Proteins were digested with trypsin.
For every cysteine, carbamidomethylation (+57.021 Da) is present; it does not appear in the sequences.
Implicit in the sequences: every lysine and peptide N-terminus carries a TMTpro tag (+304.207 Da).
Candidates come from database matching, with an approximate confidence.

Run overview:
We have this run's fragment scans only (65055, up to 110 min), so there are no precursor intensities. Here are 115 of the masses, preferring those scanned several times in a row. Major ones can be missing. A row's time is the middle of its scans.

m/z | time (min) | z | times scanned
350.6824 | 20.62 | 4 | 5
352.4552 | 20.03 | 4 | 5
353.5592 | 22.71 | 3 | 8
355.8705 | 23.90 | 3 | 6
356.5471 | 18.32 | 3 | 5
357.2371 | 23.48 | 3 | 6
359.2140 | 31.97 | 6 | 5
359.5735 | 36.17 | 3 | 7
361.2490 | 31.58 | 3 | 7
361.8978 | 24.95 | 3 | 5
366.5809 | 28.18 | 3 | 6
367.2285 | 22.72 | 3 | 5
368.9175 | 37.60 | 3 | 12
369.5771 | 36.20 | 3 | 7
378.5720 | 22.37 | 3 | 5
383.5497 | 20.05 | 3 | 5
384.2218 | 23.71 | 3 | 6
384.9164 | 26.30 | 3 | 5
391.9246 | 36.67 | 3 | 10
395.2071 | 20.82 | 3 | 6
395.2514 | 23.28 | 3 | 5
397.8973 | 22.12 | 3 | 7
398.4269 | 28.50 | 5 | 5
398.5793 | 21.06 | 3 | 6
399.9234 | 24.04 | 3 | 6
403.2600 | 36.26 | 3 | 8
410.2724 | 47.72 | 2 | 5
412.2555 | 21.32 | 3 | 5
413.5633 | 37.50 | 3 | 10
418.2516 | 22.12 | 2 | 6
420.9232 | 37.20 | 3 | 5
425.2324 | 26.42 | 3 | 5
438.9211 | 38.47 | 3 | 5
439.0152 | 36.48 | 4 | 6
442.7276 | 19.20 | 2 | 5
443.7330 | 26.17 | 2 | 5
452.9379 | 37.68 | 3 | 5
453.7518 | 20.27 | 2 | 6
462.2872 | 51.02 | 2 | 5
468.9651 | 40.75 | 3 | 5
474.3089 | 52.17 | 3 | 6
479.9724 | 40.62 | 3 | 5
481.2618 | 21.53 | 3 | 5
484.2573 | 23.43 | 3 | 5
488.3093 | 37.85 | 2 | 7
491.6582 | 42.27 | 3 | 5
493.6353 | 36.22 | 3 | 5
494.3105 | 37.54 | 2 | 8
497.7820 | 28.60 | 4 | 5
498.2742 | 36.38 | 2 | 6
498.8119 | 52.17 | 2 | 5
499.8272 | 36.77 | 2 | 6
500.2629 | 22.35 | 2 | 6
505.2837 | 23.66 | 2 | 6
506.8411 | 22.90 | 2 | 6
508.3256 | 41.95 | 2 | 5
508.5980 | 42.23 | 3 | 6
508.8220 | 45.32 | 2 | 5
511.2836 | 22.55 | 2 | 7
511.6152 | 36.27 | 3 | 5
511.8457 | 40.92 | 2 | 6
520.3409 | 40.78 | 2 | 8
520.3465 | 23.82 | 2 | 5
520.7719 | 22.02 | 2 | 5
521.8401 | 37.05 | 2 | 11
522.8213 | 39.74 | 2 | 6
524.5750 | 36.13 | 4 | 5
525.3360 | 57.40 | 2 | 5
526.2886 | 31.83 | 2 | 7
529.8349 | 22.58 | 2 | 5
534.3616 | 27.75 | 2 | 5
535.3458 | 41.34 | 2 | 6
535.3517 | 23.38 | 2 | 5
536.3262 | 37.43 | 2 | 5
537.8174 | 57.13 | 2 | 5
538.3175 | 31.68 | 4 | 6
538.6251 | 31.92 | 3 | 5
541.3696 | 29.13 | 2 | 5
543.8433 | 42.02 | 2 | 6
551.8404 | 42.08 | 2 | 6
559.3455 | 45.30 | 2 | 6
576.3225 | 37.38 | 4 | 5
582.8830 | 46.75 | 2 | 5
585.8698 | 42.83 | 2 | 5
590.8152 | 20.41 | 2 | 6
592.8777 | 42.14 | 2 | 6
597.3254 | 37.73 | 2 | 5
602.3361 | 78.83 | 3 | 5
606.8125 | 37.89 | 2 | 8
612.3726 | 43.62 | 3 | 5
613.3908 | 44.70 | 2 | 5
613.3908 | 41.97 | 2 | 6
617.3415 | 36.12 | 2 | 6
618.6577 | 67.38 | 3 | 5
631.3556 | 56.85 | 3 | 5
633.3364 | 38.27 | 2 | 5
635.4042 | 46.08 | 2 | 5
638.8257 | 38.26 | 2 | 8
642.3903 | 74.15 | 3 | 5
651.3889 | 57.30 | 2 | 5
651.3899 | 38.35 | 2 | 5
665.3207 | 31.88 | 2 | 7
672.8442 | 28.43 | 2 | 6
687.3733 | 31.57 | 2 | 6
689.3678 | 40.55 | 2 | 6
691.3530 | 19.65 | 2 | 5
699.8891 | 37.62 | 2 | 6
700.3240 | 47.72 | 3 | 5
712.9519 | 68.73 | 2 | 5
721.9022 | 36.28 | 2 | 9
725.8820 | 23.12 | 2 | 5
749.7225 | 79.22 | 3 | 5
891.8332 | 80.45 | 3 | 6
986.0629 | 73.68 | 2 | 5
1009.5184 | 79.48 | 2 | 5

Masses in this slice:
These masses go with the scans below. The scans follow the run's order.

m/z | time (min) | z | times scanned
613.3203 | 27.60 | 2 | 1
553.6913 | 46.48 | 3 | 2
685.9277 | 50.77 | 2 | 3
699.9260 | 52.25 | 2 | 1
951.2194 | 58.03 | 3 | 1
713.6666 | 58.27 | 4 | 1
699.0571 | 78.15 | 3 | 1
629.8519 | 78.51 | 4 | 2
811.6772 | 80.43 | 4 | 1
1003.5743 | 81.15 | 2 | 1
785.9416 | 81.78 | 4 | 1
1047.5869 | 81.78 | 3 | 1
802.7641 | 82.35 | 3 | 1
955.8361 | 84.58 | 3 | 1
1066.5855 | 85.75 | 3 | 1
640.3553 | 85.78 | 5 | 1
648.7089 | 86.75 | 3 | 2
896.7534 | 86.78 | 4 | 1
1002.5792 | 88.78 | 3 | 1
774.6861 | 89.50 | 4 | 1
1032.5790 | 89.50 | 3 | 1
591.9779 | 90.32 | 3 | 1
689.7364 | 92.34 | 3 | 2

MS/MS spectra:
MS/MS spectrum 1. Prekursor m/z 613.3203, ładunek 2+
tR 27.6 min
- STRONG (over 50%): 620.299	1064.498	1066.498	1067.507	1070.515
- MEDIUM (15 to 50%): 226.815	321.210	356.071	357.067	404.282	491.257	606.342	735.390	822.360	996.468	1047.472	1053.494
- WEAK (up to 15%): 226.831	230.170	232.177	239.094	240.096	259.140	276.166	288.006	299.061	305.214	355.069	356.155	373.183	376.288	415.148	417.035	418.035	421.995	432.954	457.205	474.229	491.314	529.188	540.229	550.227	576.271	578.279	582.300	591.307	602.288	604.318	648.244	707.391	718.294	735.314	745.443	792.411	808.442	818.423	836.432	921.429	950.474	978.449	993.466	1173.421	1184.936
Likeliest peptide: VSDETNTR [very high]
Fragment annotation:
- 259.140: y(2)-NH3
- 276.166: y(2)
- 305.214: tag ion
- 373.183: y(3)-NH3
- 376.288: a(1)
- 404.282: b(1)
- 474.229: y(4)-NH3
- 491.257: y(4)
- 491.314: b(2)
- 602.288: y(5)-H2O
- 604.318: p-H2O++
- 606.342: b(3)
- 620.299: y(5)
- 707.391: a(4)
- 718.294: y(6)-NH3
- 735.390: b(4)
- 808.442: a(5)
- 818.423: b(5)-H2O
- 822.360: y(7)
- 836.432: b(5)
- 950.474: b(6)

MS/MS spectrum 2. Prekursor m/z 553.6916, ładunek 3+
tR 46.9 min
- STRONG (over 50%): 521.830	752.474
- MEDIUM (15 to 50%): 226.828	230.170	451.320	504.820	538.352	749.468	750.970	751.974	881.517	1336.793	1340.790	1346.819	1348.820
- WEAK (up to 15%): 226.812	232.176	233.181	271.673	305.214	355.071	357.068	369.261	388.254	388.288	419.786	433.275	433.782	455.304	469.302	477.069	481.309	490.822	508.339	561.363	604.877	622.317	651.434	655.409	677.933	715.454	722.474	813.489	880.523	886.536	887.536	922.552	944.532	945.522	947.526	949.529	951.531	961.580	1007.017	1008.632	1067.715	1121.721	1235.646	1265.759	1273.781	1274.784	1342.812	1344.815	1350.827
Likeliest peptide: KEAALSK [very high]
Fragment annotation:
- 305.214: tag ion
- 369.261: b(1)++
- 388.254: y(5)-H2O++
- 433.782: b(2)++
- 451.320: y(1)
- 469.302: b(3)++
- 504.820: b(4)++
- 538.352: y(2)
- 561.363: b(5)++
- 604.877: b(6)++
- 651.434: y(3)
- 722.474: y(4)
- 922.552: y(6)
- 1008.632: b(4)
- 1121.721: b(5)

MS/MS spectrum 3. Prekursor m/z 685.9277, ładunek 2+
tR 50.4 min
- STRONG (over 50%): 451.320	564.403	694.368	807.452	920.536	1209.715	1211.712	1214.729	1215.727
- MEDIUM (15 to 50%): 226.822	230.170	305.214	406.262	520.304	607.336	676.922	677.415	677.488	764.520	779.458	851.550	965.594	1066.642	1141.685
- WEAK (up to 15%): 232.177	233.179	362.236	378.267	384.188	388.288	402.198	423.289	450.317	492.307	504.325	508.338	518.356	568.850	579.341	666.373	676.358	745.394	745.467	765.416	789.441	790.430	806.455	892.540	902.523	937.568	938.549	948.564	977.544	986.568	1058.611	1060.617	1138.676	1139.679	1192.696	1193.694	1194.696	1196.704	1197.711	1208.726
Likeliest peptide: TNSSIIK [very high]
Fragment annotation:
- 305.214: tag ion
- 378.267: a(1)
- 402.198: int(NSSI)
- 406.262: b(1)
- 451.320: y(1)
- 492.307: a(2)
- 520.304: b(2)
- 564.403: y(2)
- 579.341: a(3)
- 607.336: b(3)
- 666.373: a(4)
- 676.358: b(4)-H2O
- 676.922: p-H2O++
- 677.415: p-NH3++
- 677.488: y(3)
- 694.368: b(4)
- 764.520: y(4)
- 779.458: a(5)
- 789.441: b(5)-H2O
- 790.430: b(5)-NH3
- 807.452: b(5)
- 851.550: y(5)
- 892.540: a(6)
- 902.523: b(6)-H2O
- 920.536: b(6)
- 948.564: y(6)-NH3
- 965.594: y(6)

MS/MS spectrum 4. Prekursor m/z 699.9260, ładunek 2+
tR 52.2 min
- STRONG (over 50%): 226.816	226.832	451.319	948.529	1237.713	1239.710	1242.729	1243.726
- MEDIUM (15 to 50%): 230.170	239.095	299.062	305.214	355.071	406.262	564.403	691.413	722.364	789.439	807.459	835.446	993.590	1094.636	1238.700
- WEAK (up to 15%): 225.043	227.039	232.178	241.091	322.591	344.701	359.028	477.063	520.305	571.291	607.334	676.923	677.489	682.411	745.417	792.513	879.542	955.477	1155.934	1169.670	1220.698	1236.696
Against scan 3, the neutral mass is about 28.00 Da heavier. Recurring here: that scan's b(1), b(2), b(3), y(1), y(2) and y(3). Moved by the same mass: scan 3's b(4) to 722.364, b(5) to 835.446, b(6) to 948.529, y(4) to 792.513, y(5) to 879.542.
Likeliest peptide: TNSS[Formyl]IIK [high]
Fragment annotation:
- 305.214: tag ion
- 406.262: b(1)
- 451.319: y(1)
- 520.305: b(2)
- 564.403: y(2)
- 607.334: b(3)
- 677.489: y(3)
- 691.413: p-NH3++
- 722.364: b(4)
- 792.513: y(4)
- 835.446: b(5)
- 879.542: y(5)
- 948.529: b(6)
- 993.590: y(6)

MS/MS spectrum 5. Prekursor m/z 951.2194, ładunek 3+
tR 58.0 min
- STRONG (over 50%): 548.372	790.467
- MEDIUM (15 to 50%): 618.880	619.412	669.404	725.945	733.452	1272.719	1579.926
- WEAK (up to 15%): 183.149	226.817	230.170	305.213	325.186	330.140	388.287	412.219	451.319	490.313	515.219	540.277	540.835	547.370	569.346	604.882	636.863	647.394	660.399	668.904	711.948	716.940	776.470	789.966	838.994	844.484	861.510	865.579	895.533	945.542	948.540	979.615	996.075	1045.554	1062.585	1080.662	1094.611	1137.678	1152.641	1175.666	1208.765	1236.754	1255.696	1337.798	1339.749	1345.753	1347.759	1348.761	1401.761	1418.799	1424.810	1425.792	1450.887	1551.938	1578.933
Likeliest peptide: GKANTGVTLEPINSQNAPK [very high]
Fragment annotation:
- 305.213: tag ion
- 325.186: int(PIN)
- 330.140: int(NSQ)
- 412.219: int(PINS)
- 451.319: y(1)
- 490.313: b(4)++
- 540.277: int(PINSQ)
- 540.835: b(5)++
- 548.372: y(2)
- 569.346: b(6)++
- 618.880: b(7)++
- 619.412: y(3)
- 636.863: y(9)++
- 660.399: b(8)-H2O++
- 669.404: b(8)++
- 716.940: b(9)-H2O++
- 725.945: b(9)++
- 733.452: y(4)
- 790.467: b(10)++
- 838.994: b(11)++
- 844.484: y(5)-NH3
- 861.510: y(5)
- 865.579: b(3)
- 895.533: b(12)++
- 945.542: p-NH3+++
- 948.540: y(6)
- 979.615: b(4)
- 996.075: b(14)++
- 1045.554: y(7)-NH3
- 1062.585: y(7)
- 1080.662: b(5)
- 1137.678: b(6)
- 1152.641: b(17)++
- 1175.666: y(8)
- 1208.765: a(7)
- 1236.754: b(7)
- 1255.696: y(9)-NH3
- 1272.719: y(9)
- 1337.798: b(8)
- 1401.761: y(10)
- 1450.887: b(9)
- 1551.938: a(10)
- 1579.926: b(10)

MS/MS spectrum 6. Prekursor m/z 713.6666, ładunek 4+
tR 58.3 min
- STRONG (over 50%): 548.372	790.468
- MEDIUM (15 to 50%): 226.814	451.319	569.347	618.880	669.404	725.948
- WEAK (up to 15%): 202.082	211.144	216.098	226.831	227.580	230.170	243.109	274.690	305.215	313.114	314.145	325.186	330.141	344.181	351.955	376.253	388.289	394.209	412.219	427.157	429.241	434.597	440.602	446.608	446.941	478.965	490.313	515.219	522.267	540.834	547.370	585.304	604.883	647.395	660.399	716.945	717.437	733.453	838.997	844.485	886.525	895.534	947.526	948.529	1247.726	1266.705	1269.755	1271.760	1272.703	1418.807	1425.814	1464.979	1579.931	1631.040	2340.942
The same neutral mass as scan 5, at another charge and at about the same time. Recurring here: that scan's b(9)++, b(10), b(10)++, b(11)++, b(12)++, y(1), y(2) and y(4).
Likeliest peptide: GKANTGVTLEPINSQNAPK [very high]
Fragment annotation:
- 202.082: int(NS)
- 211.144: int(PI)
- 216.098: int(NT)
- 243.109: int(QN)
- 274.690: y(2)++
- 305.215: tag ion
- 314.145: int(QNA)
- 325.186: int(PIN)
- 330.141: int(NSQ)
- 344.181: int(TLE)
- 412.219: int(PINS)
- 451.319: y(1)
- 490.313: b(4)++
- 540.834: b(5)++
- 548.372: y(2)
- 569.347: b(6)++
- 618.880: b(7)++
- 660.399: b(8)-H2O++
- 669.404: b(8)++
- 716.945: b(9)-H2O++
- 717.437: b(9)-NH3++
- 725.948: b(9)++
- 733.453: y(4)
- 790.468: b(10)++
- 838.997: b(11)++
- 844.485: y(5)-NH3
- 886.525: b(12)-H2O++
- 895.534: b(12)++
- 1579.931: b(10)

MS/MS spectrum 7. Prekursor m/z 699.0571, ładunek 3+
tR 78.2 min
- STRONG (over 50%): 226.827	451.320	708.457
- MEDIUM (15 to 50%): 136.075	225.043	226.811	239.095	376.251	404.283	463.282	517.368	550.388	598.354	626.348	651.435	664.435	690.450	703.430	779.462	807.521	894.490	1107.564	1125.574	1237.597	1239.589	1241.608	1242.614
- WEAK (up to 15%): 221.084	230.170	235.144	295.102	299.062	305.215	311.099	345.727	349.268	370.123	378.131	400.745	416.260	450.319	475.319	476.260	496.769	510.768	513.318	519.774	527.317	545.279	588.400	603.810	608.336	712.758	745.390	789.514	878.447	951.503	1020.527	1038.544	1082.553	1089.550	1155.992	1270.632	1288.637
Likeliest peptide: VLFDN[Deamidated]GSSYVGTVK [very high]
Fragment annotation:
- 136.075: immonium Y
- 305.215: tag ion
- 345.727: y(4)-H2O++
- 378.131: int(FDN[Deamidated])
- 404.283: b(1)
- 451.320: y(1)
- 517.368: b(2)
- 550.388: y(2)
- 651.435: y(3)
- 664.435: b(3)
- 690.450: y(4)-H2O
- 708.457: y(4)
- 779.462: b(4)
- 789.514: y(5)-H2O
- 807.521: y(5)
- 894.490: b(5)
- 951.503: b(6)
- 1020.527: b(7)-H2O
- 1038.544: b(7)
- 1107.564: b(8)-H2O
- 1125.574: b(8)
- 1270.632: b(9)-H2O
- 1288.637: b(9)

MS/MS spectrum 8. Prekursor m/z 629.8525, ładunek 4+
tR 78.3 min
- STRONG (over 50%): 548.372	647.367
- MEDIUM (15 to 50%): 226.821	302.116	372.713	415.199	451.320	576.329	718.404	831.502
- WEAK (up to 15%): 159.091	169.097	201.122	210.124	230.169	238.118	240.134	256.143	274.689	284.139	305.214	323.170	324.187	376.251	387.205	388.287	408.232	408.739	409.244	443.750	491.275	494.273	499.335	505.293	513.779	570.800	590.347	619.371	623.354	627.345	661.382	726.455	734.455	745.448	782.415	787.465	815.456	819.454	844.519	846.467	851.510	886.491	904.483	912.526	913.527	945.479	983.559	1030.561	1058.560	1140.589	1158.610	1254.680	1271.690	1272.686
Likeliest peptide: AEAAPAATGGGIPGM[Oxidation]LPWPK [very high]
Fragment annotation:
- 159.091: immonium W
- 169.097: int(AP)
- 240.134: int(AAP)
- 256.143: int(PW-CO)
- 274.689: y(2)++
- 284.139: int(PW)
- 302.116: int(PGM[Oxidation])
- 305.214: tag ion
- 376.251: b(1)
- 415.199: int(IPGM[Oxidation])
- 451.320: y(1)
- 494.273: int(LPWP)
- 505.293: b(2)
- 548.372: y(2)
- 576.329: b(3)
- 619.371: a(4)
- 623.354: y(8)++
- 647.367: b(4)
- 734.455: y(3)
- 787.465: a(6)
- 815.456: b(6)
- 831.502: y(4)
- 886.491: b(7)
- 1140.589: b(11)-H2O
- 1158.610: b(11)
- 1271.690: b(12)
- 1272.686: b(12) isotope

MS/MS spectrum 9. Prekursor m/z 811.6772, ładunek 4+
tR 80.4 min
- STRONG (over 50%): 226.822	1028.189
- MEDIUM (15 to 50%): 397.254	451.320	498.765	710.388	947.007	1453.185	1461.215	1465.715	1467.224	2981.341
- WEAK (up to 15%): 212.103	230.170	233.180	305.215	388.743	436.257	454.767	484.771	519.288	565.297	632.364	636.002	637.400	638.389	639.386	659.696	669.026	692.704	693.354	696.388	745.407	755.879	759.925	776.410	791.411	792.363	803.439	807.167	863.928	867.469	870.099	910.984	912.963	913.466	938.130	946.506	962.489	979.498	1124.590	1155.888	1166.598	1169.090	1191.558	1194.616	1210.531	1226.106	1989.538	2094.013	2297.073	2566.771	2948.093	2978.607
Likeliest peptide: MEQFRPNLVVSGASAWEEDRWK [very high]
Fragment annotation:
- 305.215: tag ion
- 388.743: y(3)-NH3++
- 397.254: y(3)++
- 436.257: b(1)
- 451.320: y(1)
- 454.767: y(4)++
- 498.765: b(5)++
- 519.288: y(5)++
- 565.297: b(2)
- 637.400: y(2)
- 693.354: b(3)
- 710.388: b(9)++
- 755.879: y(9)++
- 759.925: b(10)++
- 791.411: y(10)++
- 803.439: b(11)++
- 807.167: p-H2O++++
- 867.469: b(13)++
- 910.984: b(14)++
- 912.963: y(13)++
- 913.466: y(13)++ isotope
- 946.506: b(15)++
- 947.007: b(15)++ isotope
- 962.489: y(14)++
- 979.498: b(5)-NH3
- 1124.590: y(17)++
- 1166.598: y(6)
- 1226.106: b(19)++

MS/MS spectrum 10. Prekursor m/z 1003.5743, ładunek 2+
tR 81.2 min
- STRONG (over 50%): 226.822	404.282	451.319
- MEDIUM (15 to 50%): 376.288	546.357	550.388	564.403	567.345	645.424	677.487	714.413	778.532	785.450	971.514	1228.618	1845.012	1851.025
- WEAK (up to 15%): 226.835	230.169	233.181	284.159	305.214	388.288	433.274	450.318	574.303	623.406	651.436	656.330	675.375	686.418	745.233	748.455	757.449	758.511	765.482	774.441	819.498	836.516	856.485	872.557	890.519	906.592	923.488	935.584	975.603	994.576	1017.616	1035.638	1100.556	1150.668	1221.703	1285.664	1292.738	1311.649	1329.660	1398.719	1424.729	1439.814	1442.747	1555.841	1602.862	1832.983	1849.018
Likeliest peptide: VYFAADEQTLLK [very high]
Fragment annotation:
- 305.214: tag ion
- 376.288: a(1)
- 404.282: b(1)
- 451.319: y(1)
- 564.403: y(2)
- 567.345: b(2)
- 677.487: y(3)
- 686.418: a(3)
- 714.413: b(3)
- 778.532: y(4)
- 785.450: b(4)
- 856.485: b(5)
- 906.592: y(5)
- 971.514: b(6)
- 994.576: p-H2O++
- 1017.616: y(6)-H2O
- 1035.638: y(6)
- 1100.556: b(7)
- 1150.668: y(7)
- 1221.703: y(8)
- 1228.618: b(8)
- 1292.738: y(9)
- 1311.649: b(9)-H2O
- 1329.660: b(9)
- 1424.729: b(10)-H2O
- 1439.814: y(10)
- 1442.747: b(10)
- 1555.841: b(11)
- 1602.862: y(11)

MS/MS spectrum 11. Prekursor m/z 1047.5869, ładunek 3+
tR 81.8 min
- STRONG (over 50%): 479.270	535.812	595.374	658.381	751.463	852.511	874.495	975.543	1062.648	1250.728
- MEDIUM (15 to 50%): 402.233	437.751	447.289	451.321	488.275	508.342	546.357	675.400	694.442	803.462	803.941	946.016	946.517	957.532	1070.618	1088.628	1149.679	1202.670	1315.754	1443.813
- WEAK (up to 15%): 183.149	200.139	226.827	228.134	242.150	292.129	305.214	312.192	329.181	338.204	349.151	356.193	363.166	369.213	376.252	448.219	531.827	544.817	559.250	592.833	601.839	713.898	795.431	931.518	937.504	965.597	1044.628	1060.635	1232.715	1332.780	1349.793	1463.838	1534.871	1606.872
Likeliest peptide: AAVEQATINLQYANVTSPITGVSGK [very high]
Fragment annotation:
- 200.139: int(IN-CO)
- 228.134: int(IN)
- 242.150: int(LQ)
- 292.129: int(QY)
- 305.214: tag ion
- 312.192: int(PIT)
- 329.181: int(TIN)
- 349.151: int(YAN)
- 356.193: int(NLQ)
- 363.166: int(QYA)
- 369.213: int(PITG)
- 376.252: b(1)
- 447.289: b(2)
- 448.219: int(YANV)
- 451.321: y(1)
- 508.342: y(2)
- 531.827: y(8)++
- 546.357: b(3)
- 595.374: y(3)
- 675.400: b(4)
- 694.442: y(4)
- 751.463: y(5)
- 803.462: b(5)
- 852.511: y(6)
- 874.495: b(6)
- 957.532: b(7)-H2O
- 965.597: y(7)
- 975.543: b(7)
- 1044.628: y(8)-H2O
- 1060.635: a(8)
- 1062.648: y(8)
- 1070.618: b(8)-H2O
- 1088.628: b(8)
- 1149.679: y(9)
- 1202.670: b(9)
- 1232.715: y(10)-H2O
- 1250.728: y(10)
- 1315.754: b(10)
- 1332.780: y(11)-NH3
- 1349.793: y(11)
- 1443.813: b(11)
- 1463.838: y(12)
- 1534.871: y(13)
- 1606.872: b(12)

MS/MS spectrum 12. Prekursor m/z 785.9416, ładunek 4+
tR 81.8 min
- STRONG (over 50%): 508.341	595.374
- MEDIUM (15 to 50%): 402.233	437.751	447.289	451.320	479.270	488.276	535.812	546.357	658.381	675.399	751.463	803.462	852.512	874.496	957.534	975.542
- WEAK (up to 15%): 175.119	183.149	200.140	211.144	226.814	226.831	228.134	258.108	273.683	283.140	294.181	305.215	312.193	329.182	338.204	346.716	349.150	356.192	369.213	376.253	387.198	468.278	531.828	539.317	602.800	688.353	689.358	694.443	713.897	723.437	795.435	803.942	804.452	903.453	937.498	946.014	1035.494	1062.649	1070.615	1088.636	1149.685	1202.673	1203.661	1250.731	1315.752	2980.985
Same neutral mass as scan 11, in a different charge state and at about the same time. The peaks in common include scan 11's y(3), y(4), y(5), y(6), y(8), y(8)++, y(9) and y(10).
Likeliest peptide: AAVEQATINLQYANVTSPITGVSGK [very high]
Fragment annotation:
- 183.149: int(PI-CO)
- 200.140: int(IN-CO)
- 211.144: int(PI)
- 228.134: int(IN)
- 258.108: int(EQ)
- 294.181: int(PIT-H2O)
- 305.215: tag ion
- 312.193: int(PIT)
- 329.182: int(TIN)
- 349.150: int(YAN)
- 356.192: int(NLQ)
- 369.213: int(PITG)
- 376.253: b(1)
- 447.289: b(2)
- 451.320: y(1)
- 468.278: int(PITGV)
- 508.341: y(2)
- 531.828: y(8)++
- 546.357: b(3)
- 595.374: y(3)
- 675.399: b(4)
- 694.443: y(4)
- 751.463: y(5)
- 803.462: b(5)
- 852.512: y(6)
- 874.496: b(6)
- 957.534: b(7)-H2O
- 975.542: b(7)
- 1062.649: y(8)
- 1070.615: b(8)-H2O
- 1088.636: b(8)
- 1149.685: y(9)
- 1202.673: b(9)
- 1250.731: y(10)
- 1315.752: b(10)

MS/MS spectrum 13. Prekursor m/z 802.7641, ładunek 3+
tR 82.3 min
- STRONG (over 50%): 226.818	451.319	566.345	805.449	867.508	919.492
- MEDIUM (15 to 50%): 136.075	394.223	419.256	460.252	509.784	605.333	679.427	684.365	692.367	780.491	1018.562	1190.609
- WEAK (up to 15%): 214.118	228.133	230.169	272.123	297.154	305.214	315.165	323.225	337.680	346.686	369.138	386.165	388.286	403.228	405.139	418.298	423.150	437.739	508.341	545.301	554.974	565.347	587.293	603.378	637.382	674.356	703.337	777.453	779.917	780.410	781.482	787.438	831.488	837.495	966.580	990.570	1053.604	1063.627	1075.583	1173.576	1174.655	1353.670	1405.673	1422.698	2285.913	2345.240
Likeliest peptide: NWSLNVGDYSVSTLDK [very high]
Fragment annotation:
- 136.075: immonium Y
- 214.118: int(NV)
- 228.133: int(LN)
- 272.123: int(VGD)
- 297.154: int(SLN-H2O)
- 305.214: tag ion
- 315.165: int(SLN)
- 386.165: int(NVGD)
- 419.256: b(1)
- 423.150: int(GDYS)
- 451.319: y(1)
- 566.345: y(2)
- 605.333: b(2)
- 674.356: b(3)-H2O
- 679.427: y(3)
- 692.367: b(3)
- 777.453: a(4)
- 787.438: b(4)-H2O
- 805.449: b(4)
- 867.508: y(5)
- 919.492: b(5)
- 966.580: y(6)
- 990.570: a(6)
- 1018.562: b(6)
- 1053.604: y(7)
- 1075.583: b(7)
- 1173.576: b(8)-NH3
- 1190.609: b(8)
- 1353.670: b(9)
- 1422.698: b(10)-H2O

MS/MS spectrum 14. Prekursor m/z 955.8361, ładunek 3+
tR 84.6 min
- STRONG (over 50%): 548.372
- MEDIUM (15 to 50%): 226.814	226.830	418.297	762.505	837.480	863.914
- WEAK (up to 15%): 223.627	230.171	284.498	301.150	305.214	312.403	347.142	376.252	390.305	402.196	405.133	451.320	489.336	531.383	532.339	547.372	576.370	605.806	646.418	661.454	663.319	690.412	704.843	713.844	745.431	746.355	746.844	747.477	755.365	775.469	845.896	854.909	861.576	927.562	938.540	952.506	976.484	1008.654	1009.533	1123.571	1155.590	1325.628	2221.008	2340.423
Likeliest peptide: ALSGGFN[Deamidated]GNSDTTQAMFVTLPK [very high]
Fragment annotation:
- 301.150: int(TQA)
- 305.214: tag ion
- 376.252: b(1)
- 402.196: int(TTQA)
- 451.320: y(1)
- 489.336: b(2)
- 548.372: y(2)
- 576.370: b(3)
- 661.454: y(3)
- 690.412: b(5)
- 762.505: y(4)
- 837.480: b(6)
- 861.576: y(5)
- 952.506: b(7)
- 1009.533: b(8)
- 1123.571: b(9)
- 1325.628: b(11)

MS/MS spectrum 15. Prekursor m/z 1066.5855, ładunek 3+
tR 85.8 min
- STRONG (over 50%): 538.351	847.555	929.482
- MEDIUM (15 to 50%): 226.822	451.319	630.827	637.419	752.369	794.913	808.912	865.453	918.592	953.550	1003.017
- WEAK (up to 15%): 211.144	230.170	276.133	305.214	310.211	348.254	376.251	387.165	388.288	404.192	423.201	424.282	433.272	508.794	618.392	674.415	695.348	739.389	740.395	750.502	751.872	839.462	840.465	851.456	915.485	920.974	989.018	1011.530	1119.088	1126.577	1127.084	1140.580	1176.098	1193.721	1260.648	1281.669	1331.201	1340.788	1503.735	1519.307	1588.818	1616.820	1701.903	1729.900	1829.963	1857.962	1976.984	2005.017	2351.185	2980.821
Likeliest peptide: AGAGIARDEDENLIQFQFAPLVSK [very high]
Fragment annotation:
- 211.144: int(PL)
- 276.133: int(QF)
- 305.214: tag ion
- 310.211: y(3)-H2O++
- 348.254: a(1)
- 376.251: b(1)
- 404.192: int(QFQ)
- 423.201: int(FQF)
- 424.282: y(5)++
- 433.272: b(2)
- 451.319: y(1)
- 508.794: b(8)++
- 538.351: y(2)
- 630.827: b(10)++
- 637.419: y(3)
- 674.415: b(5)
- 695.348: b(11)++
- 750.502: y(4)
- 752.369: b(12)++
- 808.912: b(13)++
- 847.555: y(5)
- 865.453: b(14)++
- 918.592: y(6)
- 920.974: b(15)-NH3++
- 929.482: b(15)++
- 1003.017: b(16)++
- 1140.580: b(18)++
- 1176.098: b(19)++
- 1193.721: y(8)
- 1260.648: b(10)
- 1340.788: y(9)
- 1503.735: b(12)
- 1588.818: a(13)
- 1616.820: b(13)
- 1701.903: a(14)
- 1729.900: b(14)
- 1829.963: a(15)
- 1857.962: b(15)
- 2005.017: b(16)
- 2351.185: b(19)

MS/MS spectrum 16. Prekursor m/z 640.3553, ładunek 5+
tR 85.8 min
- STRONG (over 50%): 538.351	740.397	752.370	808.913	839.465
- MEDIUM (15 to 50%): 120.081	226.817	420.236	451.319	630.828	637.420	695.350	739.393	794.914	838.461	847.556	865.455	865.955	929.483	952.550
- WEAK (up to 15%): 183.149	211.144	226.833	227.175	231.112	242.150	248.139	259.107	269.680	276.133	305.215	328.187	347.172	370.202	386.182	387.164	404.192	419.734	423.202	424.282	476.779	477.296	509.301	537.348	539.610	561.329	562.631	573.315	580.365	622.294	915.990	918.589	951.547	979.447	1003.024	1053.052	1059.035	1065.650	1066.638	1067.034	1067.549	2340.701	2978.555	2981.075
Same neutral mass as scan 15, in a different charge state and at about the same time. Shared peaks include that scan's b(15)++, b(16)++, y(1), y(2), y(3), y(5), y(5)++ and y(6).
Likeliest peptide: AGAGIARDEDENLIQFQFAPLVSK [very high]
Fragment annotation:
- 120.081: immonium F
- 183.149: int(PL-CO)
- 211.144: int(PL)
- 227.175: int(LI)
- 242.150: int(IQ)
- 248.139: int(QF-CO)
- 269.680: y(2)++
- 276.133: int(QF)
- 305.215: tag ion
- 347.172: int(QFA)
- 404.192: int(QFQ)
- 423.202: int(FQF)
- 424.282: y(5)++
- 451.319: y(1)
- 538.351: y(2)
- 561.329: b(4)
- 573.315: b(9)++
- 630.828: b(10)++
- 637.420: y(3)
- 695.350: b(11)++
- 752.370: b(12)++
- 808.913: b(13)++
- 847.556: y(5)
- 865.455: b(14)++
- 865.955: b(14)++ isotope
- 918.589: y(6)
- 929.483: b(15)++
- 1003.024: b(16)++

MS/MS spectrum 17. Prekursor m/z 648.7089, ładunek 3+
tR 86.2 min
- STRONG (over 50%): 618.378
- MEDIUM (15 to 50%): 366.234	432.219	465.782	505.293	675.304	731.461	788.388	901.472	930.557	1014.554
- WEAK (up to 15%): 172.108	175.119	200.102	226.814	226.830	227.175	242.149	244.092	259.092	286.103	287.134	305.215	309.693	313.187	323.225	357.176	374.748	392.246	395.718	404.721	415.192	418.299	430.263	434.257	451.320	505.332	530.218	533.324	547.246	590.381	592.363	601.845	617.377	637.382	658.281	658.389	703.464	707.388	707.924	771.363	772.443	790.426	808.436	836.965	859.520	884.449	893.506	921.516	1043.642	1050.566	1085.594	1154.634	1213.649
Likeliest peptide: EALIQAIILQDQER [very high]
Fragment annotation:
- 172.108: int(QA-CO)
- 175.119: y(1)
- 200.102: int(QA)
- 227.175: int(LI)
- 242.149: int(IQ)
- 244.092: int(QD)
- 287.134: y(2)-NH3
- 305.215: tag ion
- 313.187: int(IQA)
- 357.176: int(LQD)
- 415.192: y(3)-NH3
- 432.219: y(3)
- 434.257: b(1)
- 505.293: b(2)
- 530.218: y(4)-NH3
- 547.246: y(4)
- 590.381: a(3)
- 618.378: b(3)
- 658.281: y(5)-NH3
- 675.304: y(5)
- 703.464: a(4)
- 731.461: b(4)
- 771.363: y(6)-NH3
- 788.388: y(6)
- 859.520: b(5)
- 884.449: y(7)-NH3
- 901.472: y(7)
- 930.557: b(6)
- 1014.554: y(8)
- 1043.642: b(7)
- 1085.594: y(9)
- 1213.649: y(10)

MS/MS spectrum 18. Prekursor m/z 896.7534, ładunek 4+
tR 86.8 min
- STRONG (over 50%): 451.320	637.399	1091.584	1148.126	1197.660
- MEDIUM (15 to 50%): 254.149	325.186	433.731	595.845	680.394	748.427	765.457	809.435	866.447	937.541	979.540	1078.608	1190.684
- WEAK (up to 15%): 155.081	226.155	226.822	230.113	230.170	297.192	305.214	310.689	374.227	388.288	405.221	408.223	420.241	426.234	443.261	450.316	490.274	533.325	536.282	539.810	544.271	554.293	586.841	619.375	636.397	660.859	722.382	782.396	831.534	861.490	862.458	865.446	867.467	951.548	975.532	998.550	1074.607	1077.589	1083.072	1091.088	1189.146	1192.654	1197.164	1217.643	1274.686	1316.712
Likeliest peptide: DLFEGLVNQNEKGEIVPGVATQWK [very high]
Fragment annotation:
- 155.081: int(PG)
- 230.113: int(TQ)
- 254.149: int(VPG)
- 305.214: tag ion
- 310.689: y(2)-NH3++
- 325.186: int(PGVA)
- 420.241: b(1)
- 426.234: int(PGVAT)
- 451.320: y(1)
- 533.325: b(2)
- 554.293: int(PGVATQ)
- 586.841: y(8)-H2O++
- 595.845: y(8)++
- 619.375: int(EKG)
- 637.399: y(2)
- 680.394: b(3)
- 748.427: y(3)-NH3
- 765.457: y(3)
- 809.435: b(4)
- 937.541: y(5)
- 951.548: a(6)
- 979.540: b(6)
- 998.550: b(12)++
- 1078.608: b(7)
- 1083.072: b(14)-NH3++
- 1091.584: b(14)++
- 1148.126: b(15)++
- 1189.146: b(16)-NH3++
- 1190.684: y(8)
- 1192.654: b(8)
- 1197.660: b(16)++
- 1274.686: b(18)++

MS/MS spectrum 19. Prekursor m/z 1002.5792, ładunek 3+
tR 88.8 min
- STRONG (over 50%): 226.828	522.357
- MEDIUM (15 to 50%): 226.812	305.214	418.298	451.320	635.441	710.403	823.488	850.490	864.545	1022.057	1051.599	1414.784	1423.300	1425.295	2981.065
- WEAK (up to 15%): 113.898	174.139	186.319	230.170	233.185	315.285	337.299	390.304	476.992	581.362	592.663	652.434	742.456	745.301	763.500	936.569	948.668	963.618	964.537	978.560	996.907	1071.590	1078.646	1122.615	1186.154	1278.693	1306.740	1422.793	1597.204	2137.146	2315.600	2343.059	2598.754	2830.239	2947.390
Likeliest peptide: IYELLDKTDIDDVTQLAK [very high]
Fragment annotation:
- 305.214: tag ion
- 390.304: a(1)
- 418.298: b(1)
- 451.320: y(1)
- 522.357: y(2)
- 581.362: b(2)
- 635.441: y(3)
- 710.403: b(3)
- 742.456: b(7)++
- 763.500: y(4)
- 823.488: b(4)
- 850.490: b(9)++
- 864.545: y(5)
- 936.569: b(5)
- 963.618: y(6)
- 964.537: b(11)++
- 996.907: p-NH3+++
- 1022.057: b(12)++
- 1051.599: b(6)
- 1071.590: b(13)++
- 1078.646: y(7)
- 1186.154: b(15)++
- 1306.740: y(9)

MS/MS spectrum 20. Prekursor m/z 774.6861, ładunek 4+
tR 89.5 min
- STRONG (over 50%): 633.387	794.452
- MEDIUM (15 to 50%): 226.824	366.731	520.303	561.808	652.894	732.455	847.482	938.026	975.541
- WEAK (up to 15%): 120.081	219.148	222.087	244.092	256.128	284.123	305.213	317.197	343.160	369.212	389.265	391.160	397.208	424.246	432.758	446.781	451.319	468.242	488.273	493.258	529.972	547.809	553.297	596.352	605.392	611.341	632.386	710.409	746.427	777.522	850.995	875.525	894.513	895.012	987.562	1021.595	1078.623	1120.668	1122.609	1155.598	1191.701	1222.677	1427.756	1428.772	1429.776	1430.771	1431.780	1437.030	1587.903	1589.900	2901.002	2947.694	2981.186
Likeliest peptide: SQLVDQFVSSLPADIAVEDGIRK [very high]
Fragment annotation:
- 120.081: immonium F
- 244.092: int(DQ)
- 284.123: int(PAD)
- 305.213: tag ion
- 343.160: int(VDQ)
- 369.212: int(SLPA)
- 389.265: y(4)++
- 391.160: int(DQF)
- 397.208: int(LPAD)
- 446.781: y(5)++
- 451.319: y(1)
- 468.242: int(PADIA)
- 520.303: b(2)
- 529.972: y(12)+++
- 596.352: y(8)++
- 605.392: a(3)
- 633.387: b(3)
- 652.894: y(9)++
- 710.409: y(10)++
- 732.455: b(4)
- 777.522: y(4)
- 794.452: y(12)++
- 847.482: b(5)
- 850.995: y(13)++
- 875.525: y(5)-NH3
- 894.513: y(14)++
- 895.012: y(14)++ isotope
- 938.026: y(15)++
- 975.541: b(6)
- 987.562: y(16)++
- 1021.595: y(6)
- 1120.668: y(7)
- 1122.609: b(7)
- 1191.701: y(8)
- 1587.903: y(12)

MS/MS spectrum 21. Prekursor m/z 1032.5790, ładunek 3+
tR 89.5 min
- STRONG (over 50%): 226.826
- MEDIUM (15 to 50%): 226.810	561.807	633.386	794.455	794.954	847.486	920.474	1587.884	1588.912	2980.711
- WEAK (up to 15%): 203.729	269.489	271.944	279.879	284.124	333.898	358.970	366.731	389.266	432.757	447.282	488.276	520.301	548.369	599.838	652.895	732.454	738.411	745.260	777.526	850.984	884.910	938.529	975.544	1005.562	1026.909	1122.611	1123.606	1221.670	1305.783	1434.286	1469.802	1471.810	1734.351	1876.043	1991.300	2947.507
Same neutral mass as scan 20, in a different charge state and at about the same time. Recurring here: that scan's b(6), b(7), y(4), y(4)++, y(9)++, y(12), y(12)++ and y(13)++.
Likeliest peptide: SQLVDQFVSSLPADIAVEDGIRK [very high]
Fragment annotation:
- 284.124: int(PAD)
- 389.266: y(4)++
- 520.301: b(2)
- 633.386: b(3)
- 652.895: y(9)++
- 732.454: b(4)
- 777.526: y(4)
- 794.455: y(12)++
- 794.954: y(12)++ isotope
- 847.486: b(5)
- 850.984: y(13)++
- 975.544: b(6)
- 1026.909: p-NH3+++
- 1122.611: b(7)
- 1123.606: b(7) isotope
- 1221.670: b(8)
- 1587.884: y(12)

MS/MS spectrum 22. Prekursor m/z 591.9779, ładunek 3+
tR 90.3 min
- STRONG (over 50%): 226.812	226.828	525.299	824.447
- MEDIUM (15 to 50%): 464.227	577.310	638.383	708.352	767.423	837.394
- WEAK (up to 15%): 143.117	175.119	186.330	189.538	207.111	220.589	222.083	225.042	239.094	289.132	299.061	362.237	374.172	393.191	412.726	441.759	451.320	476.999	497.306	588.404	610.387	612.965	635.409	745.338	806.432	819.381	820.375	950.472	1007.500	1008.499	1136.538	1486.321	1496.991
Likeliest peptide: GYIEGLEMLASMR [very high]
Fragment annotation:
- 175.119: y(1)
- 289.132: y(2)-NH3
- 362.237: b(1)
- 374.172: int(LEM)
- 393.191: y(3)
- 464.227: y(4)
- 497.306: a(2)
- 525.299: b(2)
- 577.310: y(5)
- 610.387: a(3)
- 638.383: b(3)
- 708.352: y(6)
- 767.423: b(4)
- 806.432: b(5)-H2O
- 819.381: y(7)-H2O
- 820.375: y(7)-NH3
- 824.447: b(5)
- 837.394: y(7)
- 950.472: y(8)
- 1007.500: y(9)
- 1136.538: y(10)

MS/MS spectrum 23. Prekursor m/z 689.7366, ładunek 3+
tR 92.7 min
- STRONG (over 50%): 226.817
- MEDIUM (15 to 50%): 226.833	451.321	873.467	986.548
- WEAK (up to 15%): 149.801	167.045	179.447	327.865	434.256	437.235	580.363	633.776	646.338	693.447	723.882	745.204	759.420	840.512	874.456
Likeliest peptide: EPDLNLLQFLQ[Deamidated]K [very high]
Fragment annotation:
- 434.256: b(1)
- 451.321: y(1)
- 580.363: y(2)
- 646.338: b(3)
- 693.447: y(3)
- 759.420: b(4)
- 840.512: y(4)
- 873.467: b(5)
- 986.548: b(6)

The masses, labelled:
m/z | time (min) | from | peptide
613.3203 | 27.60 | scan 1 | VSDETNTR
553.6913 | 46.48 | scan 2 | KEAALSK
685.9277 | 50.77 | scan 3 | TNSSIIK
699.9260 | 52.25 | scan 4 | TNSS[Formyl]IIK
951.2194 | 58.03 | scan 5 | GKANTGVTLEPINSQNAPK
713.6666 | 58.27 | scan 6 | GKANTGVTLEPINSQNAPK
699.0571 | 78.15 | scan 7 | VLFDN[Deamidated]GSSYVGTVK
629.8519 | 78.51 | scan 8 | AEAAPAATGGGIPGM[Oxidation]LPWPK
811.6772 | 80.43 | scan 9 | MEQFRPNLVVSGASAWEEDRWK
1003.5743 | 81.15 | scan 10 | VYFAADEQTLLK
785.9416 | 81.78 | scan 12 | AAVEQATINLQYANVTSPITGVSGK
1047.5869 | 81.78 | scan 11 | AAVEQATINLQYANVTSPITGVSGK
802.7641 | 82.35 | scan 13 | NWSLNVGDYSVSTLDK
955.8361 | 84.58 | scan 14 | ALSGGFN[Deamidated]GNSDTTQAMFVTLPK
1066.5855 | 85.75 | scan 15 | AGAGIARDEDENLIQFQFAPLVSK
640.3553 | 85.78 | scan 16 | AGAGIARDEDENLIQFQFAPLVSK
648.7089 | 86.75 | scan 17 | EALIQAIILQDQER
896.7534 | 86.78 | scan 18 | DLFEGLVNQNEKGEIVPGVATQWK
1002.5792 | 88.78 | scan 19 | IYELLDKTDIDDVTQLAK
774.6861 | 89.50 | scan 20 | SQLVDQFVSSLPADIAVEDGIRK
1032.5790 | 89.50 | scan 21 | SQLVDQFVSSLPADIAVEDGIRK
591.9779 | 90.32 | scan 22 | GYIEGLEMLASMR
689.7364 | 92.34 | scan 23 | EPDLNLLQFLQ[Deamidated]K